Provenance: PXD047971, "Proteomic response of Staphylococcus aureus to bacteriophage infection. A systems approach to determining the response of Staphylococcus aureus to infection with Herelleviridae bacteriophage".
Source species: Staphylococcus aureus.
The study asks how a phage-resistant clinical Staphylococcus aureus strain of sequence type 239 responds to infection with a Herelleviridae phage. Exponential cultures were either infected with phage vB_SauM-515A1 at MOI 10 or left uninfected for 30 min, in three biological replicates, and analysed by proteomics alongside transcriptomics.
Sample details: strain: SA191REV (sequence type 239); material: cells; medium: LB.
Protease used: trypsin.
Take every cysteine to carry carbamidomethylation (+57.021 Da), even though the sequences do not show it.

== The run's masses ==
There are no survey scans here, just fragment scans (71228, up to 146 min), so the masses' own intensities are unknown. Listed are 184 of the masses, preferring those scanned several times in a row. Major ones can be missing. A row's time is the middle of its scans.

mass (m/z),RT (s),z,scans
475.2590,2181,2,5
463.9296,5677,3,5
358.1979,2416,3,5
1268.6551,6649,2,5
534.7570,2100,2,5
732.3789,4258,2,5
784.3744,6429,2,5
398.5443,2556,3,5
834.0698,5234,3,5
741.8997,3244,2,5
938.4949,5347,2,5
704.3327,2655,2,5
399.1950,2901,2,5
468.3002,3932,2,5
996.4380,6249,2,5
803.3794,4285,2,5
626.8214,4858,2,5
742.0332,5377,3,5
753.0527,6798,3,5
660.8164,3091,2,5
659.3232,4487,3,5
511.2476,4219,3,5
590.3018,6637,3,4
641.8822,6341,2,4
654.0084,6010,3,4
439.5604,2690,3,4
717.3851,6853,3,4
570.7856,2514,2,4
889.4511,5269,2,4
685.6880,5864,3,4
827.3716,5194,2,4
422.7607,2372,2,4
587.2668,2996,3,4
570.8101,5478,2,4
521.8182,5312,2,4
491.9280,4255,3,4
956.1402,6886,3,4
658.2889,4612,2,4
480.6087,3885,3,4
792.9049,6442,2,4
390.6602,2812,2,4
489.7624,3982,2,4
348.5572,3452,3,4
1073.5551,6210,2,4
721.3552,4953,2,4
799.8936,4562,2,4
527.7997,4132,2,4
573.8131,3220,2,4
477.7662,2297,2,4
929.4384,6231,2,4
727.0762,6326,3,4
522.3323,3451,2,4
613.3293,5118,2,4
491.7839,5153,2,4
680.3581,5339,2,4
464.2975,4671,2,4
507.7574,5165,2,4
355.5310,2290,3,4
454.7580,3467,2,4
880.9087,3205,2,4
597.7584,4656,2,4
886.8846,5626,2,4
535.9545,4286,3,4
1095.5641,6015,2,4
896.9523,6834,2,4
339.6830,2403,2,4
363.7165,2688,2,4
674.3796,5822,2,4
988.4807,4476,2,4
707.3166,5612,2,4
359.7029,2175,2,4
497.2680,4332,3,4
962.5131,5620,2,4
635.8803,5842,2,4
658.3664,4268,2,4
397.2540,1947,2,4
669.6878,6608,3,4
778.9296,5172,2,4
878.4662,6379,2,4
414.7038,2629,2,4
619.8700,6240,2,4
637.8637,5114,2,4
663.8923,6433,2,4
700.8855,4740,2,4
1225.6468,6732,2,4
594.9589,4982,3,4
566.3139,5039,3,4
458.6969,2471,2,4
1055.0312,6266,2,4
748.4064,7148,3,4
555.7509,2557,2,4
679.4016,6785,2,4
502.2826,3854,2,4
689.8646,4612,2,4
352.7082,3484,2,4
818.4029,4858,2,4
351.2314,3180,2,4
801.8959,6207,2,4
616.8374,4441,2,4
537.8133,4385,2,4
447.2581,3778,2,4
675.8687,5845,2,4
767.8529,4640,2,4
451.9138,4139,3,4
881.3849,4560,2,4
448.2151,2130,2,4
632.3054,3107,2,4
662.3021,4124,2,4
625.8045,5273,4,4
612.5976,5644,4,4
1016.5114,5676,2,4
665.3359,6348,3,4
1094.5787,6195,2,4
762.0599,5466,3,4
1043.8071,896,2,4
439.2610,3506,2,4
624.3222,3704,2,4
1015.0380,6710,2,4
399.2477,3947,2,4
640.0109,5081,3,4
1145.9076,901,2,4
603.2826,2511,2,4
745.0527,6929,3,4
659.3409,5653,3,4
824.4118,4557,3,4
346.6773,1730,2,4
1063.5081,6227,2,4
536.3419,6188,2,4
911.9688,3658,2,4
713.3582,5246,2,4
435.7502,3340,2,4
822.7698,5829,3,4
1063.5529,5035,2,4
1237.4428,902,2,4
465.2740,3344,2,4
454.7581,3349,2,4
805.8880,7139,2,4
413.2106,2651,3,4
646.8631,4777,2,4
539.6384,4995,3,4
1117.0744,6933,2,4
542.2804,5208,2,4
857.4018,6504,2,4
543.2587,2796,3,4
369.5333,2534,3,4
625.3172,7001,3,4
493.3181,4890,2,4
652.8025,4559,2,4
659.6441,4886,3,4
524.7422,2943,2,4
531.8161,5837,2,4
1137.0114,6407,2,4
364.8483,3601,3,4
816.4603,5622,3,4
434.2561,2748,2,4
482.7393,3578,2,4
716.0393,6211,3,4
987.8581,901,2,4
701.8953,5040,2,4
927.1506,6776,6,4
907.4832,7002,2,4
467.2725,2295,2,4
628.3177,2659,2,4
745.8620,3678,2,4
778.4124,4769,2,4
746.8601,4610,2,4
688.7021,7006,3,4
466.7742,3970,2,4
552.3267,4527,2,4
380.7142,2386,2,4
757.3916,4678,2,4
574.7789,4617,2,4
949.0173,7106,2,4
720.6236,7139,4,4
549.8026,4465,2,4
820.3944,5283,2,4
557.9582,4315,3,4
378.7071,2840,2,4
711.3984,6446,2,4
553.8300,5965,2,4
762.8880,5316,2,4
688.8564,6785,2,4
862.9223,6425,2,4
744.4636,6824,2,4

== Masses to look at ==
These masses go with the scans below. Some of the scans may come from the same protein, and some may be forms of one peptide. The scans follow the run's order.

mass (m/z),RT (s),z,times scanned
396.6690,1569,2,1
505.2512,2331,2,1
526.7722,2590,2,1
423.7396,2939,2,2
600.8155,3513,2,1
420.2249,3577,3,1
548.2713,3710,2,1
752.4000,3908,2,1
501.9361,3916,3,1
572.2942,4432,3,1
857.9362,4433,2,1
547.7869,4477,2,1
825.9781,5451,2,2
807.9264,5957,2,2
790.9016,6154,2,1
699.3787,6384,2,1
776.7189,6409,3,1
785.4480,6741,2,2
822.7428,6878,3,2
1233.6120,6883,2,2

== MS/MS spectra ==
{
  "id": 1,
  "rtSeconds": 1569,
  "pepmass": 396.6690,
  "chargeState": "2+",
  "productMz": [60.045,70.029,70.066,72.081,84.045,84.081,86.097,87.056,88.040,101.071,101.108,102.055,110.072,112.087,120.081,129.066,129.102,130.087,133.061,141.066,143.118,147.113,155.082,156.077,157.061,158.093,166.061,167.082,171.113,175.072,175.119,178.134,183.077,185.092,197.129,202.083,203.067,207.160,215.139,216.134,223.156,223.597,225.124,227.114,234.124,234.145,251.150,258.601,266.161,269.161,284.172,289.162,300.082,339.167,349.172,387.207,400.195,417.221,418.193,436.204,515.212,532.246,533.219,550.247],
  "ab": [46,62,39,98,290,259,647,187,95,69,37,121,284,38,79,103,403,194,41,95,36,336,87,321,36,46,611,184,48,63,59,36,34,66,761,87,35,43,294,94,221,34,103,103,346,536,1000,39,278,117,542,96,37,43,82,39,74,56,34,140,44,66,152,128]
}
Matched peaks:
175.12: y1 +R
289.16: y3 +GG
417.22: y4 +Q
532.25: y5 +D
158.09: y1-NH3
400.20: y4-NH3
515.21: y5-NH3
102.06: a1
84.05: immonium E-H2O
88.04: immonium D
101.07: immonium Q
112.09: immonium R-NH3
Suggested sequence: EMDQGGR 0.70
From: S-adenosylmethionine:tRNA ribosyltransferase-isomerase (queA, P65950), if the peptide is right

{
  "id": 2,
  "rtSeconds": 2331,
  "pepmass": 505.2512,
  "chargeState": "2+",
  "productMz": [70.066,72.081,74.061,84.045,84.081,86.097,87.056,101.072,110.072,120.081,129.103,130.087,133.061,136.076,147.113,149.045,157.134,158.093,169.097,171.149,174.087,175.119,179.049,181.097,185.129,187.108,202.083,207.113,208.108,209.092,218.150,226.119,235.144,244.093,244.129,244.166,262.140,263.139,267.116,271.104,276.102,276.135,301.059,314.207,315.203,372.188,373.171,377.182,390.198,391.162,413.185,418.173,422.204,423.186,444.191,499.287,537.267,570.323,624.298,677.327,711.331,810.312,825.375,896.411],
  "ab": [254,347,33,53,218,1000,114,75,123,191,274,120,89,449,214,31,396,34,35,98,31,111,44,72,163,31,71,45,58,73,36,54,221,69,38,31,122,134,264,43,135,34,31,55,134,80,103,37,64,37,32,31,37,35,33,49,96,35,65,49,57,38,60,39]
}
Matched peaks:
147.11: y1 +K
262.14: y2 +D
390.20: y3 +Q
537.27: y4 +F
624.30: y5 +S
711.33: y6 +S
825.38: y7 +N
896.41: y8 +A
185.13: b2 +LA
129.10: y1-H2O
130.09: y1-NH3
244.13: y2-H2O
372.19: y3-H2O
373.17: y3-NH3
157.13: a2
391.16: int. FQD
84.05: immonium Q-NH3
84.08: immonium K-NH3
86.10: immonium L/I
87.06: immonium N
101.07: immonium Q
120.08: immonium F
Suggested sequence: LANSSFQDK 0.99
From: Coenzyme A biosynthesis bifunctional protein CoaBC (coaBC, A0AA40JKS6)

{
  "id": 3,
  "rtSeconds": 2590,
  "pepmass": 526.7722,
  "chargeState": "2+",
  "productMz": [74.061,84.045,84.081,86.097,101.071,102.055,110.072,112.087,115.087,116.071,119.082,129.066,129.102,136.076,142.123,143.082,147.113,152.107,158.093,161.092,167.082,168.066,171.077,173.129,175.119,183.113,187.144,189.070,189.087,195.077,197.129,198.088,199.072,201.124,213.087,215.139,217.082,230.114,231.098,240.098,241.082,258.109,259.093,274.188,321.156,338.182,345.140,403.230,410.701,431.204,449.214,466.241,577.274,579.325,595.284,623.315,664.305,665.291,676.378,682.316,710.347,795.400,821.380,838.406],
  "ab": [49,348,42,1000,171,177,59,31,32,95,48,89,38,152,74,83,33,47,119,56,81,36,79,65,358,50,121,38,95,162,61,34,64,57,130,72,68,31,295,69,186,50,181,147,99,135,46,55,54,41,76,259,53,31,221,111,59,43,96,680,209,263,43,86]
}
Matched peaks:
175.12: y1 +R
274.19: y2 +V
403.23: y3 +E
623.32: y5 +GY
710.35: y6 +S
838.41: y7 +Q
215.14: b2 +LT
158.09: y1-NH3
821.38: y7-NH3
410.70: y7-H2O 2+
197.13: b2-H2O
187.14: a2
74.06: immonium T
84.05: immonium E-H2O
86.10: immonium L/I
101.07: immonium Q
102.06: immonium E
112.09: immonium R-NH3
136.08: immonium Y
Suggested sequence: LTQSGYEVR 0.99
From: Coenzyme A biosynthesis bifunctional protein CoaBC (coaBC, A0AA40JKS6)
Likely interfering peptide: EELSEQYR (2+), giving b2 259.09, y2 338.18, y3 466.24, y4 595.28, y5 682.32, y6 795.40

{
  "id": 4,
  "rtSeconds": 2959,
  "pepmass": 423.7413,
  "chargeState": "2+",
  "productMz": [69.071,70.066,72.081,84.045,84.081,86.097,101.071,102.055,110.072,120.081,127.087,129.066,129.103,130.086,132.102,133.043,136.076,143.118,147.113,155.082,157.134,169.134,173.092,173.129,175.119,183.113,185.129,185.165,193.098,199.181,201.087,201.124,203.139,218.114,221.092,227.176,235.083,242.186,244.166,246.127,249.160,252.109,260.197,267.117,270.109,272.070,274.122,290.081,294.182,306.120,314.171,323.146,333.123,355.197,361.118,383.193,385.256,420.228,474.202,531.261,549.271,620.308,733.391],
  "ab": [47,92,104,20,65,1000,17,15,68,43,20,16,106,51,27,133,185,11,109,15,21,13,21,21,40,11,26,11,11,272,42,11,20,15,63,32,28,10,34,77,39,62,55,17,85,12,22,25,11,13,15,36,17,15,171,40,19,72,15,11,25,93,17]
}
Matched peaks:
147.11: y1 +K
260.20: y2 +I
420.23: y3 +C
549.27: y4 +E
620.31: y5 +A
733.39: y6 +I
227.18: b2 +II
129.10: y1-H2O
130.09: y1-NH3
242.19: y2-H2O
531.26: y4-H2O
199.18: a2
157.13: int. IA-CO
173.09: int. AE-CO
185.13: int. IA
201.09: int. AE
246.13: int. CI-CO
272.07: int. EC-H2O
274.12: int. CI
290.08: int. EC
314.17: int. IAE
361.12: int. AEC
474.20: int. IAEC
84.05: immonium E-H2O
84.08: immonium K-NH3
86.10: immonium L/I
102.06: immonium E
133.04: immonium C(cam)
Suggested sequence: IIAECIK 0.99
From: S-adenosylmethionine:tRNA ribosyltransferase-isomerase (queA, P65950)

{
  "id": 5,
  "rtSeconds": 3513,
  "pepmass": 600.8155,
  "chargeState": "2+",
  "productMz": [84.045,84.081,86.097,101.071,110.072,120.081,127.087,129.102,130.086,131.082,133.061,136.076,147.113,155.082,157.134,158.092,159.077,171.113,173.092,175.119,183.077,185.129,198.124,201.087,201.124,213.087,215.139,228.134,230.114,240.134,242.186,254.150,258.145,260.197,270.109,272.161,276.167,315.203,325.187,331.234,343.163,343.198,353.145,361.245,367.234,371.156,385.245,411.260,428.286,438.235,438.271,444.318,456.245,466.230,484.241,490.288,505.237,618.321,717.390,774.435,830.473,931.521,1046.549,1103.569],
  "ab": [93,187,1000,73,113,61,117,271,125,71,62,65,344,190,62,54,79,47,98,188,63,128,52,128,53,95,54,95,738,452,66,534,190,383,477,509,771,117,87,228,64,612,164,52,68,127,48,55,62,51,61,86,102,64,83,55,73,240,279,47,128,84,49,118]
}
Matched peaks:
175.12: y1 +R
276.17: y2 +T
505.24: y4 +ND
618.32: y5 +L
717.39: y6 +V
830.47: y7 +L
931.52: y8 +T
1046.55: y9 +D
1103.57: y10 +G
155.08: b2 +PG
270.11: b3 +D
371.16: b4 +T
484.24: b5 +L
158.09: y1-NH3
353.15: b4-H2O
466.23: b5-H2O
127.09: a2
343.16: a4
456.25: a5
86.10: immonium L/I
Suggested sequence: PGDTLVLNDTR 0.99
From: S-adenosylmethionine:tRNA ribosyltransferase-isomerase (queA, P65950)

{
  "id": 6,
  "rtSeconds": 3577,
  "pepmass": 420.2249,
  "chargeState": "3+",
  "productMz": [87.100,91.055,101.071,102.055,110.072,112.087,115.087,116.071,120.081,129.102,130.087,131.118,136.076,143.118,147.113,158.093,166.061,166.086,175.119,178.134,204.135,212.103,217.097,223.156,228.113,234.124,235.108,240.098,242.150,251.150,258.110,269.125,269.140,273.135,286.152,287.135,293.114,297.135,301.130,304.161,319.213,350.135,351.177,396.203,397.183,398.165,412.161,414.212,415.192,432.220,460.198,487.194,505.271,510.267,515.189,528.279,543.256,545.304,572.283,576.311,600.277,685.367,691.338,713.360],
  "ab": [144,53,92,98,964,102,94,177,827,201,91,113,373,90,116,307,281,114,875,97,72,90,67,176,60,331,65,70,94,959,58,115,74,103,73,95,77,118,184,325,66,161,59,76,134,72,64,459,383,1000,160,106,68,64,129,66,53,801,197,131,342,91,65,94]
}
Matched peaks:
175.12: y1 +R
304.16: y2 +E
432.22: y3 +Q
545.30: y4 +L
251.15: b2 +LH
414.21: b3 +Y
543.26: b4 +E
600.28: b5 +G
713.36: b6 +I
158.09: y1-NH3
286.15: y2-H2O
287.14: y2-NH3
415.19: y3-NH3
528.28: y4-NH3
396.20: b3-H2O
223.16: a2
572.28: a5
685.37: a6
240.10: int. QE-H2O
242.15: int. LQ
258.11: int. QE
273.14: int. HY-CO
293.11: int. YE
301.13: int. HY
350.14: int. YEG
487.19: int. HYEG
101.07: immonium Q
102.06: immonium E
110.07: immonium H
112.09: immonium R-NH3
136.08: immonium Y
Suggested sequence: LHYEGILQER at M+1 0.99
From: S-adenosylmethionine:tRNA ribosyltransferase-isomerase (queA, P65950)

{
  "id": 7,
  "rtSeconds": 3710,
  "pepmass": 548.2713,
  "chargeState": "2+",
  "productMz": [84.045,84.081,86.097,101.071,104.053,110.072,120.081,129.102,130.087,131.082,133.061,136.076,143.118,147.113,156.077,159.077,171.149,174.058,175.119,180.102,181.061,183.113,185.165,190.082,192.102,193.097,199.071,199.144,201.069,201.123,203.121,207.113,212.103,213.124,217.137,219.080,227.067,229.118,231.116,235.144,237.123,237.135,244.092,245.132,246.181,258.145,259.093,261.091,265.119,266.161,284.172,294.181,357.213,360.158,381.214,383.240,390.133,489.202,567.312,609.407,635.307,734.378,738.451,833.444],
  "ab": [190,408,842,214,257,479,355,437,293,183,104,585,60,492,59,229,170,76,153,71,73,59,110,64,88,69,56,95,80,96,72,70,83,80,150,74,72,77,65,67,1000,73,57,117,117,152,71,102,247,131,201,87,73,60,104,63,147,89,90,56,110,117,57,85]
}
Matched peaks:
147.11: y1 +K
294.18: y2 +F
381.21: y3 +S
567.31: y5 +SV
244.09: b2 +QD
129.10: y1-H2O
130.09: y1-NH3
227.07: b2-NH3
101.07: a1
84.05: immonium Q-NH3
84.08: immonium K-NH3
86.10: immonium L/I
120.08: immonium F
Suggested sequence: QDGDLSVSFK 0.98
From: Coenzyme A biosynthesis bifunctional protein CoaBC (coaBC, A0AA40JKS6)

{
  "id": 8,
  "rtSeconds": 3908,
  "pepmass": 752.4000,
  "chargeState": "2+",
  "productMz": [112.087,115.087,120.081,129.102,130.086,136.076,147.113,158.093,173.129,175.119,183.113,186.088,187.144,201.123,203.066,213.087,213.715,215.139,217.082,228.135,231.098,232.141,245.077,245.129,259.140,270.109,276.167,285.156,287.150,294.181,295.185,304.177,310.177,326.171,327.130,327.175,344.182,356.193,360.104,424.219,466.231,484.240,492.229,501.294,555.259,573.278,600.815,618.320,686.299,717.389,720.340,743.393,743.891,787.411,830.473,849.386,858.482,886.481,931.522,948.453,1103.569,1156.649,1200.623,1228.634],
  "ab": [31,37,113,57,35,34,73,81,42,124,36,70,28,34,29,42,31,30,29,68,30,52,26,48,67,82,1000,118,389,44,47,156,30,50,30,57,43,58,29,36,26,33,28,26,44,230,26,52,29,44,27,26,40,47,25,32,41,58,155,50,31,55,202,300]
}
Compared with scan 5, the neutral mass is about 303.17 Da heavier. Recurring here: scan 5's y1, y2, y5, y6, y7, y8 and y10. Shifted by that mass: that scan's b3 to 573.28 (b5 here), b5 to 787.41 (b7 here).
Matched peaks:
175.12: y1 +R
276.17: y2 +T
618.32: y5 +LND
717.39: y6 +V
830.47: y7 +L
931.52: y8 +T
1103.57: y10 +GD
1200.62: y11 +P
600.82: y11 2+
304.18: b2 +FR
573.28: b5 +PGD
787.41: b7 +TL
886.48: b8 +V
1228.63: b11 +LND
158.09: y1-NH3
259.14: y2-NH3
287.15: b2-NH3
858.48: a8
743.39: precursor-H2O 2+
743.89: precursor-NH3 2+
187.14: int. TL-CO
215.14: int. TL
217.08: int. DT
228.14: int. LN
270.11: int. PGD
484.24: int. PGDTL
112.09: immonium R-NH3
120.08: immonium F
Suggested sequence: FRPGDTLVLNDTR 0.99
From: S-adenosylmethionine:tRNA ribosyltransferase-isomerase (queA, P65950)

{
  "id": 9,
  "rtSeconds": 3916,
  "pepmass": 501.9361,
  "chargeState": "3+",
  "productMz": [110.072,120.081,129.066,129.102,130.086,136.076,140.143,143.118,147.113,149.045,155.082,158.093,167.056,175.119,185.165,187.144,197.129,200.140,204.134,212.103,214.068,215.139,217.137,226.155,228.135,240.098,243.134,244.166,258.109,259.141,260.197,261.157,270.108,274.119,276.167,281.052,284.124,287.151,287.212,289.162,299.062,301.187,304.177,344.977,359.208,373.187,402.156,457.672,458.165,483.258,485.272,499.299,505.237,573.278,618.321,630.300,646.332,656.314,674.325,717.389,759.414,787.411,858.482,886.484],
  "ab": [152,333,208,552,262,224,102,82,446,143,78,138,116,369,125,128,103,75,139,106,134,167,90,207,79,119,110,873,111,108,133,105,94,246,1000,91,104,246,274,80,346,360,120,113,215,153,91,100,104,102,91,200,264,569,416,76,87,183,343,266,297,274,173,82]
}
Same neutral mass as scan 8, in a different charge state and at about the same time. Recurring here: scan 8's b2, b5, b7, b8, y1, y2, y5 and y6.
Matched peaks:
175.12: y1 +R
276.17: y2 +T
505.24: y4 +ND
618.32: y5 +L
717.39: y6 +V
304.18: b2 +FR
573.28: b5 +PGD
674.33: b6 +T
787.41: b7 +L
886.48: b8 +V
158.09: y1-NH3
259.14: y2-NH3
373.19: y3-H2O
287.15: b2-NH3
656.31: b6-H2O
646.33: a6
759.41: a7
858.48: a8
270.11: int. PGD
120.08: immonium F
Suggested sequence: FRPGDTLVLNDTR 0.99
From: S-adenosylmethionine:tRNA ribosyltransferase-isomerase (queA, P65950)

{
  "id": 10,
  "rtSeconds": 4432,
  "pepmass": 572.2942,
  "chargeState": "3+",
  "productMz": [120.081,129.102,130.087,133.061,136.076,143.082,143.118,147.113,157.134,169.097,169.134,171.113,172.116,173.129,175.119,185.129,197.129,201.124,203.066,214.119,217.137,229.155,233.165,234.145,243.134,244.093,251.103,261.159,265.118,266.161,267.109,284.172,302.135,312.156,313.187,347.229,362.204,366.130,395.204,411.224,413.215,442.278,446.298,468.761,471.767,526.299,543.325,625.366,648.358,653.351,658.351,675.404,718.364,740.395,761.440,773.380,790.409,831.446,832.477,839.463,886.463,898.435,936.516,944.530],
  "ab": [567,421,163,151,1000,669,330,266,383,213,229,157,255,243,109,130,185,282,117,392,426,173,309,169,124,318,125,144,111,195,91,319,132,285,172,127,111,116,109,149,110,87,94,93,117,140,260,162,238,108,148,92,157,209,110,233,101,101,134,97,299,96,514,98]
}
Matched peaks:
147.11: y1 +K
284.17: y2 +H
413.22: y3 +E
526.30: y4 +L
625.37: y5 +V
740.40: y6 +D
839.46: y7 +V
936.52: y8 +P
468.76: y8 2+
143.08: b2 +AA
214.12: b3 +A
313.19: b4 +V
129.10: y1-H2O
130.09: y1-NH3
266.16: y2-H2O
395.20: y3-H2O
302.14: int. VSD
312.16: int. PVD
366.13: int. SDY
411.22: int. PVDV
653.35: int. PVDVLE
136.08: immonium Y
Suggested sequence: AAAVSDYTPVDVLEHK 0.99
From: Coenzyme A biosynthesis bifunctional protein CoaBC (coaBC, A0AA40JKS6)

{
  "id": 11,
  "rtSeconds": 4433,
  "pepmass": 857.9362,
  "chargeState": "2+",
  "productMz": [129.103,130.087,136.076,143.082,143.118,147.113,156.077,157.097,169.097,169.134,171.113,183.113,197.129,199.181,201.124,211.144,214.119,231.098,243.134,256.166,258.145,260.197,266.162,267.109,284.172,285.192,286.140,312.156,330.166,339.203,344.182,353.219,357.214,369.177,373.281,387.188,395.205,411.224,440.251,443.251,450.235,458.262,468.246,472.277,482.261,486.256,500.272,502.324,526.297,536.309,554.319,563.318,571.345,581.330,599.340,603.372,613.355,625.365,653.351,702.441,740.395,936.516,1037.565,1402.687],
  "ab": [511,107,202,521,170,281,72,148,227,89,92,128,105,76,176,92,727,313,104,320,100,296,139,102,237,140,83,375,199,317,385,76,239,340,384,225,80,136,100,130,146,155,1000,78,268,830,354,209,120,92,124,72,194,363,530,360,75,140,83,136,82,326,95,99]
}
Same neutral mass as scan 10, in a different charge state and at about the same time. Recurring here: scan 10's b2, b3, y1, y2, y4, y5, y6 and y8.
Matched peaks:
147.11: y1 +K
284.17: y2 +H
526.30: y4 +LE
625.37: y5 +V
740.40: y6 +D
936.52: y8 +PV
1037.57: y9 +T
1402.69: y12 +SDY
143.08: b2 +AA
214.12: b3 +A
129.10: y1-H2O
130.09: y1-NH3
266.16: y2-H2O
395.21: y3-H2O
258.15: int. AVS
312.16: int. PVD
411.22: int. PVDV
653.35: int. PVDVLE
136.08: immonium Y
Suggested sequence: AAAVSDYTPVDVLEHK 0.99
From: Coenzyme A biosynthesis bifunctional protein CoaBC (coaBC, A0AA40JKS6)

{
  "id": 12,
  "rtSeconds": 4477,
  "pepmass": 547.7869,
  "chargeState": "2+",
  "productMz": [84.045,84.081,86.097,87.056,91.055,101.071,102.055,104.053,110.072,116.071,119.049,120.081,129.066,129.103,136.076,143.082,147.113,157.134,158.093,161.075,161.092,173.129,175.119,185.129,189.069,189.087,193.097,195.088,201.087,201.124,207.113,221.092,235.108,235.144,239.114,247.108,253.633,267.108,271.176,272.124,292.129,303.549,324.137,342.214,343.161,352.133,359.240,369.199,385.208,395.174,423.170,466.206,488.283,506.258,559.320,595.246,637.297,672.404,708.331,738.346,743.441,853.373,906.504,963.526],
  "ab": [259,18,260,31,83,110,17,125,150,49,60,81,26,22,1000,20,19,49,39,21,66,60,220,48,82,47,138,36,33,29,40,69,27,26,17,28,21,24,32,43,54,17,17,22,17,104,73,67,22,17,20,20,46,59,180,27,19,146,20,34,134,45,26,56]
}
Matched peaks:
175.12: y1 +R
359.24: y3 +AL
488.28: y4 +E
559.32: y5 +A
672.40: y6 +I
743.44: y7 +A
906.50: y8 +Y
963.53: y9 +G
189.07: b2 +MG
352.13: b3 +Y
423.17: b4 +A
158.09: y1-NH3
271.18: y2-NH3
342.21: y3-NH3
161.08: a2
324.14: a3
395.17: a4
157.13: int. AI-CO
185.13: int. AI
193.10: int. GY-CO
201.09: int. AE
207.11: int. YA-CO
221.09: int. GY
235.11: int. YA
272.12: int. AEA
292.13: int. GYA
385.21: int. AIAE
84.05: immonium E-H2O
86.10: immonium L/I
102.06: immonium E
104.05: immonium M
136.08: immonium Y
Suggested sequence: MGYAIAEALR 0.99
From: Coenzyme A biosynthesis bifunctional protein CoaBC (coaBC, A0AA40JKS6)

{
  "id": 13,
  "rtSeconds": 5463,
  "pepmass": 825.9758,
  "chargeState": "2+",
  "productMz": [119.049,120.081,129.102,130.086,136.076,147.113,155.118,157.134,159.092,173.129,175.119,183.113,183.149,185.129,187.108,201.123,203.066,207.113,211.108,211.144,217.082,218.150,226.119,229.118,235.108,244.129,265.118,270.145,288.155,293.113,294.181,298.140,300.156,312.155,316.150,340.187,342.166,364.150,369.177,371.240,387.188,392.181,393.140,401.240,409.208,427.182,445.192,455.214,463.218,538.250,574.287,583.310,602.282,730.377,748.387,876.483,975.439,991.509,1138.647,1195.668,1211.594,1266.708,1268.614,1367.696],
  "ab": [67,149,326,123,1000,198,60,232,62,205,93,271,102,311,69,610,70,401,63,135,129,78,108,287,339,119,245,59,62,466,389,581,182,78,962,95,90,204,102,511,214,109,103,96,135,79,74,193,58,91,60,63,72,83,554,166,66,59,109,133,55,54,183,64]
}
Matched peaks:
175.12: y1 +R
371.24: y3 +PV
1138.65: y10
1195.67: y11 +G
1266.71: y12 +A
185.13: b2 +AL
157.13: a2
Suggested sequence: ALVTAGPTIEVIDPVR 0.90
From: Coenzyme A biosynthesis bifunctional protein CoaBC (coaBC, A0AA40JKS6)

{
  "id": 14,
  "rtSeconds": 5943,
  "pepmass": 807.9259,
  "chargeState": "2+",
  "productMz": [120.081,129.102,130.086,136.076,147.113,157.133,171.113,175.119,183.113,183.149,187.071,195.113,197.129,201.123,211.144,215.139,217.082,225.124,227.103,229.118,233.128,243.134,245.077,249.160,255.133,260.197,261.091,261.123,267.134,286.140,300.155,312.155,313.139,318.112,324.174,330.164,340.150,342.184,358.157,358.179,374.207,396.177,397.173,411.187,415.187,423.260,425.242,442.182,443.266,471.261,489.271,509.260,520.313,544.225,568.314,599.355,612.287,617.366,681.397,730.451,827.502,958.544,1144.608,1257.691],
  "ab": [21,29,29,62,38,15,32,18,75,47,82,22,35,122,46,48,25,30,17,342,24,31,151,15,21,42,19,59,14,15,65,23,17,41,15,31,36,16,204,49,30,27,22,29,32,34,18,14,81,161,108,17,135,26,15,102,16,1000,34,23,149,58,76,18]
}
Matched peaks:
147.11: y1 +K
260.20: y2 +I
423.26: y3 +Y
520.31: y4 +P
617.37: y5 +P
730.45: y6 +L
827.50: y7 +P
958.54: y8 +M
1144.61: y10 +GE
1257.69: y11 +L
229.12: b2 +LD
358.16: b3 +E
129.10: y1-H2O
130.09: y1-NH3
471.26: y8-NH3 2+
340.15: b3-H2O
201.12: a2
330.16: a3
171.11: int. LG
183.15: int. PL-CO
187.07: int. GE
195.11: int. PP
211.14: int. PL
215.14: int. EL-CO
217.08: int. DE-CO
225.12: int. EL-H2O
233.13: int. PY-CO
243.13: int. EL
245.08: int. DE
261.09: int. EM
261.12: int. PY
300.16: int. ELG
318.11: int. GEM
342.18: int. MPL
374.21: int. PYI
568.31: int. PLPPY
681.40: int. PLPPYI
136.08: immonium Y
Suggested sequence: LDELGEMPLPPYIK 0.99
From: S-adenosylmethionine:tRNA ribosyltransferase-isomerase (queA, P65950)

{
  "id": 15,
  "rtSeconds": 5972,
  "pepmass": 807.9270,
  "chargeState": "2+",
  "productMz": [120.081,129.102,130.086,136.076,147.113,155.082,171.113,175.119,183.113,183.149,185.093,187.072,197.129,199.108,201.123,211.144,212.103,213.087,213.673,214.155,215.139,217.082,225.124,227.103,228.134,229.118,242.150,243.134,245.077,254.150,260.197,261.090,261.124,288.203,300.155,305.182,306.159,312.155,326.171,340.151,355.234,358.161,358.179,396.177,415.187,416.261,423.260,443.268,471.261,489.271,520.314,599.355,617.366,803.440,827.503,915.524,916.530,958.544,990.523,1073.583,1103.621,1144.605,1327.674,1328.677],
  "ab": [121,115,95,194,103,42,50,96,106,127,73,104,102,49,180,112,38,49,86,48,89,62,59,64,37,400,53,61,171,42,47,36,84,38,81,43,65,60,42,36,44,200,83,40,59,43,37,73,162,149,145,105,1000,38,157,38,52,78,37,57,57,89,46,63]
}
Same precursor as scan 14 and at about the same time. Recurring here: scan 14's y1, y2, y3, y4, y5, y7, y8 and y10.
Matched peaks:
147.11: y1 +K
260.20: y2 +I
423.26: y3 +Y
520.31: y4 +P
617.37: y5 +P
827.50: y7 +PL
958.54: y8 +M
1144.61: y10 +GE
229.12: b2 +LD
358.16: b3 +E
129.10: y1-H2O
130.09: y1-NH3
471.26: y8-NH3 2+
340.15: b3-H2O
201.12: a2
171.11: int. LG
183.15: int. PL-CO
187.07: int. GE
211.14: int. PL
215.14: int. EL-CO
217.08: int. DE-CO
225.12: int. EL-H2O
243.13: int. EL
245.08: int. DE
261.09: int. EM
261.12: int. PY
300.16: int. ELG
358.18: int. PPY
136.08: immonium Y
Suggested sequence: LDELGEMPLPPYIK 0.99
From: S-adenosylmethionine:tRNA ribosyltransferase-isomerase (queA, P65950)

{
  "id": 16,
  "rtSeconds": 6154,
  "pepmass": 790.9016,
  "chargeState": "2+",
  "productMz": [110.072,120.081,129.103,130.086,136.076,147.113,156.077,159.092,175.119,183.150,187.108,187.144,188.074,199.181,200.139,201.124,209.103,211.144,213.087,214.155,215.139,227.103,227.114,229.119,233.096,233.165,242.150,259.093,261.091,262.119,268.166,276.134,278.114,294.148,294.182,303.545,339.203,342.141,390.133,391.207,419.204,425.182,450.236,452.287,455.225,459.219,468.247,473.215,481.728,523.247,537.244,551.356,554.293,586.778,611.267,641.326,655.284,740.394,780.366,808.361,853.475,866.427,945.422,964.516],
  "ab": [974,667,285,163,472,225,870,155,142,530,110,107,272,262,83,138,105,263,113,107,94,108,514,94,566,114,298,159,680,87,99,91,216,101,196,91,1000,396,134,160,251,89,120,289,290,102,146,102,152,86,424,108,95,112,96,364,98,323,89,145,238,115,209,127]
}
Matched peaks:
156.08: y1 +H
227.11: y2 +A
342.14: y3 +D
455.23: y4 +I
554.29: y5 +V
641.33: y6 +S
740.39: y7 +V
853.48: y8 +I
261.09: b2 +ME
390.13: b3 +E
209.10: y2-H2O
964.52: y9-NH3
233.10: a2
339.20: int. PLQ
452.29: int. PLQI
468.25: int. EPLQ
551.36: int. PLQIV
110.07: immonium H
Suggested sequence: MEEPLQIVSVIDAH 0.99
From: Coenzyme A biosynthesis bifunctional protein CoaBC (coaBC, A0AA40JKS6)

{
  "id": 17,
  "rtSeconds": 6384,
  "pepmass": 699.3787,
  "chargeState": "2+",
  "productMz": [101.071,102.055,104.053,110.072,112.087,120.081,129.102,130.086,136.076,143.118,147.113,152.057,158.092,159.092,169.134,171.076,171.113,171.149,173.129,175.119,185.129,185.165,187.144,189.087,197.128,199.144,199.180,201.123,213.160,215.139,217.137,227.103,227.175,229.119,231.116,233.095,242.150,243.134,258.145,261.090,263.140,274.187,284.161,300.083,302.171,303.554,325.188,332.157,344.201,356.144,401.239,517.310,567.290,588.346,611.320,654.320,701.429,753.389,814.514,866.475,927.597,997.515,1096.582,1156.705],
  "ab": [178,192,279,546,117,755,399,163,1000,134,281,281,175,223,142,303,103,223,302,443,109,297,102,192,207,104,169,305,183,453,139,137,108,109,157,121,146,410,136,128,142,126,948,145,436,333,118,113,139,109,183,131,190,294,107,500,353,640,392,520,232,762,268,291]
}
Matched peaks:
175.12: y1 +R
567.29: y5
654.32: y6 +S
753.39: y7 +V
866.48: y8 +L
997.52: y9 +M
1096.58: y10 +V
189.09: b2 +ST
302.17: b3 +L
401.24: b4 +V
158.09: y1-NH3
332.16: y3-NH3
171.08: b2-H2O
284.16: b3-H2O
258.15: int. VSA
344.20: int. LVM
104.05: immonium M
112.09: immonium R-NH3
120.08: immonium F
Suggested sequence: STLVMLVSAFSSR 0.99
From: a variant or close relative of S-adenosylmethionine:tRNA ribosyltransferase-isomerase (queA, P65950)

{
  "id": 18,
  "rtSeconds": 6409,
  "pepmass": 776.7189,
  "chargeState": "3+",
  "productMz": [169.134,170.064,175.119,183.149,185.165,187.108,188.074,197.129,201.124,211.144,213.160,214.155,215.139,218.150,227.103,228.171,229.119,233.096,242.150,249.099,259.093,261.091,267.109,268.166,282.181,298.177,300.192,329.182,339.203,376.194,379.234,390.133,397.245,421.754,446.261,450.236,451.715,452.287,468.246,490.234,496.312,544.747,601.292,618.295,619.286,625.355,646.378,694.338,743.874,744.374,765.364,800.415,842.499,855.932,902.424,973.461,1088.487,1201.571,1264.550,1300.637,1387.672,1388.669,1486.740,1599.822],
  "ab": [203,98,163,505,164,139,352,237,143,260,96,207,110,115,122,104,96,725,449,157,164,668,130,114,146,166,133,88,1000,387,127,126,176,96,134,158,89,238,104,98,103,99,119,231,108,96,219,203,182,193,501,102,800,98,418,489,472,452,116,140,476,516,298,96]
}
Matched peaks:
175.12: y1 +R
376.19: y3 +SN
490.23: y4 +N
618.30: y5 +Q
765.36: y6 +F
902.42: y7 +H
451.72: y7 2+
973.46: y8 +A
1088.49: y9 +D
544.75: y9 2+
1201.57: y10 +I
601.29: y10 2+
1300.64: y11 +V
1387.67: y12 +S
694.34: y12 2+
1486.74: y13 +V
743.87: y13 2+
1599.82: y14 +I
800.42: y14 2+
261.09: b2 +ME
390.13: b3 +E
855.93: y15-NH3 2+
233.10: a2
183.15: int. PL-CO
185.17: int. IV-CO
187.11: int. VS
201.12: int. ID-CO
211.14: int. PL
213.16: int. IV
214.16: int. LQ-CO
227.10: int. EP
229.12: int. ID
242.15: int. LQ
259.09: int. EE
282.18: int. IVS-H2O
300.19: int. IVS
339.20: int. PLQ
452.29: int. PLQI
468.25: int. EPLQ
744.37: y13 2+ M+1
1388.67: y12 M+1
Suggested sequence: MEEPLQIVSVIDAHFQNSNR at M+1 0.98
From: Coenzyme A biosynthesis bifunctional protein CoaBC (coaBC, A0AA40JKS6)

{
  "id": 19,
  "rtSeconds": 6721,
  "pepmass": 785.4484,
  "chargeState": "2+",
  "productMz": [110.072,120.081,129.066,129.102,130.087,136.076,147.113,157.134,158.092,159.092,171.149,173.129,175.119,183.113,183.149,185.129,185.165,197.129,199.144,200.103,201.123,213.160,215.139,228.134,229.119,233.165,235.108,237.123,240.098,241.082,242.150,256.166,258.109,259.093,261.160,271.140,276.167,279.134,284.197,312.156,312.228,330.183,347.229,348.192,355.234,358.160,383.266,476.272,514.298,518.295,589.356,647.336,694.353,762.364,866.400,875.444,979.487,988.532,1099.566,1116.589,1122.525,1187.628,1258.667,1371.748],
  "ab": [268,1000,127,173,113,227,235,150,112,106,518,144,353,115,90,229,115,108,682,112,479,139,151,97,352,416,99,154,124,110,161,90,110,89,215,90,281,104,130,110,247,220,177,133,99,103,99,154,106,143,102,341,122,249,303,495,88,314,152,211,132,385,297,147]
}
Matched peaks:
175.12: y1 +R
276.17: y2 +T
518.30: y4 +LE
647.34: y5 +E
762.36: y6 +D
875.44: y7 +L
988.53: y8 +I
1116.59: y9 +Q
1187.63: y10 +A
1258.67: y11 +A
1371.75: y12 +L
199.14: b2 +VV
312.23: b3 +L
383.27: b4 +A
158.09: y1-NH3
1099.57: y9-NH3
171.15: a2
256.17: int. LAA
271.14: int. AAQ
284.20: int. VLA
355.23: int. QIL
358.16: int. LDE
Suggested sequence: VVLAAQILDELETR 0.99
From: Coenzyme A biosynthesis bifunctional protein CoaBC (coaBC, A0AA40JKS6)
Likely interfering peptide: ALGFSSDQEIVDLLGDNEYLR (3+), giving b2 185.13, b3 242.15, y5 694.35, y7 866.40, y8 979.49

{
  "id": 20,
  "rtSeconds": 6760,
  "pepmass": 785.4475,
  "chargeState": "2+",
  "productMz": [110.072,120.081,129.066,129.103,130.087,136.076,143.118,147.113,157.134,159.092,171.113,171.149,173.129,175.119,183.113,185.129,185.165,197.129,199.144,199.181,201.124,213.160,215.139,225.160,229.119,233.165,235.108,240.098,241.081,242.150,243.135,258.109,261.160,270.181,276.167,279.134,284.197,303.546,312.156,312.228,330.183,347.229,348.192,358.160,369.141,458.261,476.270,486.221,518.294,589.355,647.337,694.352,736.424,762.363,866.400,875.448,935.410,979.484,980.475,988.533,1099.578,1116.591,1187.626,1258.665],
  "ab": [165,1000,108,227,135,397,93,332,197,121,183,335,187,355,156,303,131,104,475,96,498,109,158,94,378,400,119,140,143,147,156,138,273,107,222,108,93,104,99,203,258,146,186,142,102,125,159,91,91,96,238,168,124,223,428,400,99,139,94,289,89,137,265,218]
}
Same precursor as scan 19. Recurring here: that scan's y4, y5, y6, y7, y8, y9, y10 and y11.
Matched peaks:
175.12: y1 +R
276.17: y2 +T
518.29: y4 +LE
647.34: y5 +E
762.36: y6 +D
875.45: y7 +L
988.53: y8 +I
1116.59: y9 +Q
1187.63: y10 +A
1258.67: y11 +A
199.14: b2 +VV
312.23: b3 +L
171.15: a2
284.20: int. VLA
358.16: int. LDE
Suggested sequence: VVLAAQILDELETR 0.99
From: Coenzyme A biosynthesis bifunctional protein CoaBC (coaBC, A0AA40JKS6)
Likely interfering peptide: ALGFSSDQEIVDLLGDNEYLR (3+), giving b2 185.13, b3 242.15, y5 694.35, y7 866.40, b9 935.41, y8 979.48

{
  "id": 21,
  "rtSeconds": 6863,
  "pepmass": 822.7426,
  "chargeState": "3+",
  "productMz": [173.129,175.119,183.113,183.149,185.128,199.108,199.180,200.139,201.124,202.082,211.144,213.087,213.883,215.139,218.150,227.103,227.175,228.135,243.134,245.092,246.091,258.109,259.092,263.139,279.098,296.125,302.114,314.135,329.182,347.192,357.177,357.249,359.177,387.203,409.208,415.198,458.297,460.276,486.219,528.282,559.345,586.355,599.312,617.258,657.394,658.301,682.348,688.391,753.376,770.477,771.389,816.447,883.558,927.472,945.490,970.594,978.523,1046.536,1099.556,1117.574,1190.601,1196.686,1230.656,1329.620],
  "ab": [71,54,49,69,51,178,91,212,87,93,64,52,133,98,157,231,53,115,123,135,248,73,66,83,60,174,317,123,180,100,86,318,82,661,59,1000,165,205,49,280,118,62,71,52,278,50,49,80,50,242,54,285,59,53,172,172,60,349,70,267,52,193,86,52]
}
Matched peaks:
357.25: y3 +PLK
458.30: y4 +T
586.36: y5 +Q
657.39: y6 +A
770.48: y7 +I
883.56: y8 +L
970.59: y9 +S
1196.69: y11 +PE
246.09: b2 +MN
359.18: b3 +I
617.26: b5 +EE
Suggested sequence: MNIEEFDYDLPESLIAQTPLK 0.99
From: S-adenosylmethionine:tRNA ribosyltransferase-isomerase (queA, P65950)

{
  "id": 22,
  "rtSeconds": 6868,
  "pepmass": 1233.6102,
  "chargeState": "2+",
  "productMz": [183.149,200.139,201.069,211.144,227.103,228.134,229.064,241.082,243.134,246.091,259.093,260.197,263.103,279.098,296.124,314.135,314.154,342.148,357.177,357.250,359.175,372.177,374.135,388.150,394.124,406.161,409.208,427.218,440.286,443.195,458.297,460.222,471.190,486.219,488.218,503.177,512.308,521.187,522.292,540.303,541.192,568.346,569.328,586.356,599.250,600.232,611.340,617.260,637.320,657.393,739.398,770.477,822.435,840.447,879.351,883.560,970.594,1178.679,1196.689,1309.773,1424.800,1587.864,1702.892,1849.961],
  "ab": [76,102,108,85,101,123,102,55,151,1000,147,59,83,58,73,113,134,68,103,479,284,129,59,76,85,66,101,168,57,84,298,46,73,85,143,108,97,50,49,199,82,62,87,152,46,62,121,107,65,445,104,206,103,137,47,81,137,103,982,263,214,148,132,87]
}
Same neutral mass as scan 21, at another charge and at about the same time. Shared peaks include scan 21's y3, y4, y5, y6, y7, y8, y9 and y11.
Matched peaks:
260.20: y2 +LK
357.25: y3 +P
458.30: y4 +T
586.36: y5 +Q
657.39: y6 +A
770.48: y7 +I
883.56: y8 +L
970.59: y9 +S
1196.69: y11 +PE
1309.77: y12 +L
1424.80: y13 +D
1587.86: y14 +Y
1702.89: y15 +D
1849.96: y16 +F
246.09: b2 +MN
359.18: b3 +I
488.22: b4 +E
617.26: b5 +E
879.35: b7 +FD
440.29: y4-H2O
568.35: y5-H2O
569.33: y5-NH3
1178.68: y11-H2O
229.06: b2-NH3
342.15: b3-NH3
471.19: b4-NH3
599.25: b5-H2O
600.23: b5-NH3
460.22: a4
183.15: int. LP-CO
200.14: int. NI-CO
211.14: int. LP
227.10: int. PE
228.13: int. NI
241.08: int. EE-H2O
243.13: int. IE
259.09: int. EE
263.10: int. FD
279.10: int. DY
296.12: int. PES-H2O
314.14: int. PES
357.18: int. NIE
372.18: int. IEE
388.15: int. EEF-H2O
394.12: int. DYD
406.16: int. EEF
427.22: int. LPES
486.22: int. NIEE
521.19: int. EEFD
540.30: int. PESLI
541.19: int. FDYD
611.34: int. PESLIA
Suggested sequence: MNIEEFDYDLPESLIAQTPLK 0.99
From: S-adenosylmethionine:tRNA ribosyltransferase-isomerase (queA, P65950)

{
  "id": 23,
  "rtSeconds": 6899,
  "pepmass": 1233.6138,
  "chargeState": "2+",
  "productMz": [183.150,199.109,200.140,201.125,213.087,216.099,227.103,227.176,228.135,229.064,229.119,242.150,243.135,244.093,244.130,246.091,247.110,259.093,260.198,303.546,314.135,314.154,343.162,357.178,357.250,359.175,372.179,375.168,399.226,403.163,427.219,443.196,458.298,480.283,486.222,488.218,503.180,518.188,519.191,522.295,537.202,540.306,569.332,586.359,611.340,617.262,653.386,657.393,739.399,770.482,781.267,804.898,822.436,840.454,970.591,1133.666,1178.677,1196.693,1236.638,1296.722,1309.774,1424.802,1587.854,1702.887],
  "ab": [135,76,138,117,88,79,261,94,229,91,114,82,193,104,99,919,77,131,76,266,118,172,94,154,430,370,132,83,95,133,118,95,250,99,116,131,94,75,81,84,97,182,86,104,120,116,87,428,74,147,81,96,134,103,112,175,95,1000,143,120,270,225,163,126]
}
The same neutral mass as scan 21, at another charge. Shared peaks include that scan's b5, y3, y4, y5, y6, y7, y9 and y11.
Matched peaks:
260.20: y2 +LK
357.25: y3 +P
458.30: y4 +T
586.36: y5 +Q
657.39: y6 +A
770.48: y7 +I
970.59: y9 +SL
1196.69: y11 +PE
1309.77: y12 +L
1424.80: y13 +D
1587.85: y14 +Y
1702.89: y15 +D
246.09: b2 +MN
359.18: b3 +I
488.22: b4 +E
617.26: b5 +E
569.33: y5-NH3
1178.68: y11-H2O
229.06: b2-NH3
199.11: int. TP
200.14: int. NI-CO
201.13: int. SL
227.10: int. PE
227.18: int. LI
228.14: int. NI
229.12: int. DL
243.14: int. IE
259.09: int. EE
314.14: int. PES
357.18: int. NIE
372.18: int. IEE
427.22: int. LPES
486.22: int. NIEE
540.31: int. PESLI
611.34: int. PESLIA
Suggested sequence: MNIEEFDYDLPESLIAQTPLK 0.99
From: S-adenosylmethionine:tRNA ribosyltransferase-isomerase (queA, P65950)

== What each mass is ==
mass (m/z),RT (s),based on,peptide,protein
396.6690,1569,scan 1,EMDQGGR (uncertain),"queA, if the peptide is right"
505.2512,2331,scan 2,LANSSFQDK,coaBC
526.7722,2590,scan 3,LTQSGYEVR,coaBC
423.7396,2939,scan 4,IIAECIK,queA
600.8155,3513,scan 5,PGDTLVLNDTR,queA
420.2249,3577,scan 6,LHYEGILQER at M+1,queA
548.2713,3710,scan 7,QDGDLSVSFK,coaBC
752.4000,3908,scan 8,FRPGDTLVLNDTR,queA
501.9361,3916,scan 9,FRPGDTLVLNDTR,queA
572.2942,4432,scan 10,AAAVSDYTPVDVLEHK,coaBC
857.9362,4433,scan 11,AAAVSDYTPVDVLEHK,coaBC
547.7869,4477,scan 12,MGYAIAEALR,coaBC
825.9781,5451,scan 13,ALVTAGPTIEVIDPVR,coaBC
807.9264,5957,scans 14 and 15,LDELGEMPLPPYIK,queA
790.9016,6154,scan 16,MEEPLQIVSVIDAH,coaBC
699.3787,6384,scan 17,STLVMLVSAFSSR,a variant or close relative of queA
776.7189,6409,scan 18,MEEPLQIVSVIDAHFQNSNR at M+1,coaBC
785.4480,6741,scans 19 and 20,VVLAAQILDELETR,coaBC
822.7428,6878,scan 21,MNIEEFDYDLPESLIAQTPLK,queA
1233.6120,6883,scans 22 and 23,MNIEEFDYDLPESLIAQTPLK,queA

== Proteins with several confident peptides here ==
- Scans 2, 3, 7, 10, 11, 12, 13, 16, 18, 19 and 20: 9 peptides of Coenzyme A biosynthesis bifunctional protein CoaBC (coaBC, A0AA40JKS6). These scans cover residues 24-32, 162-190, 192-207, 217-226, 275-290, 294-303 and 384-397 of its 399 residues.
- Scans 4, 5, 6, 8, 9, 14, 15, 17, 21, 22 and 23: 7 peptides of S-adenosylmethionine:tRNA ribosyltransferase-isomerase (queA, P65950) or of its close relatives. Scan 1 may belong here too.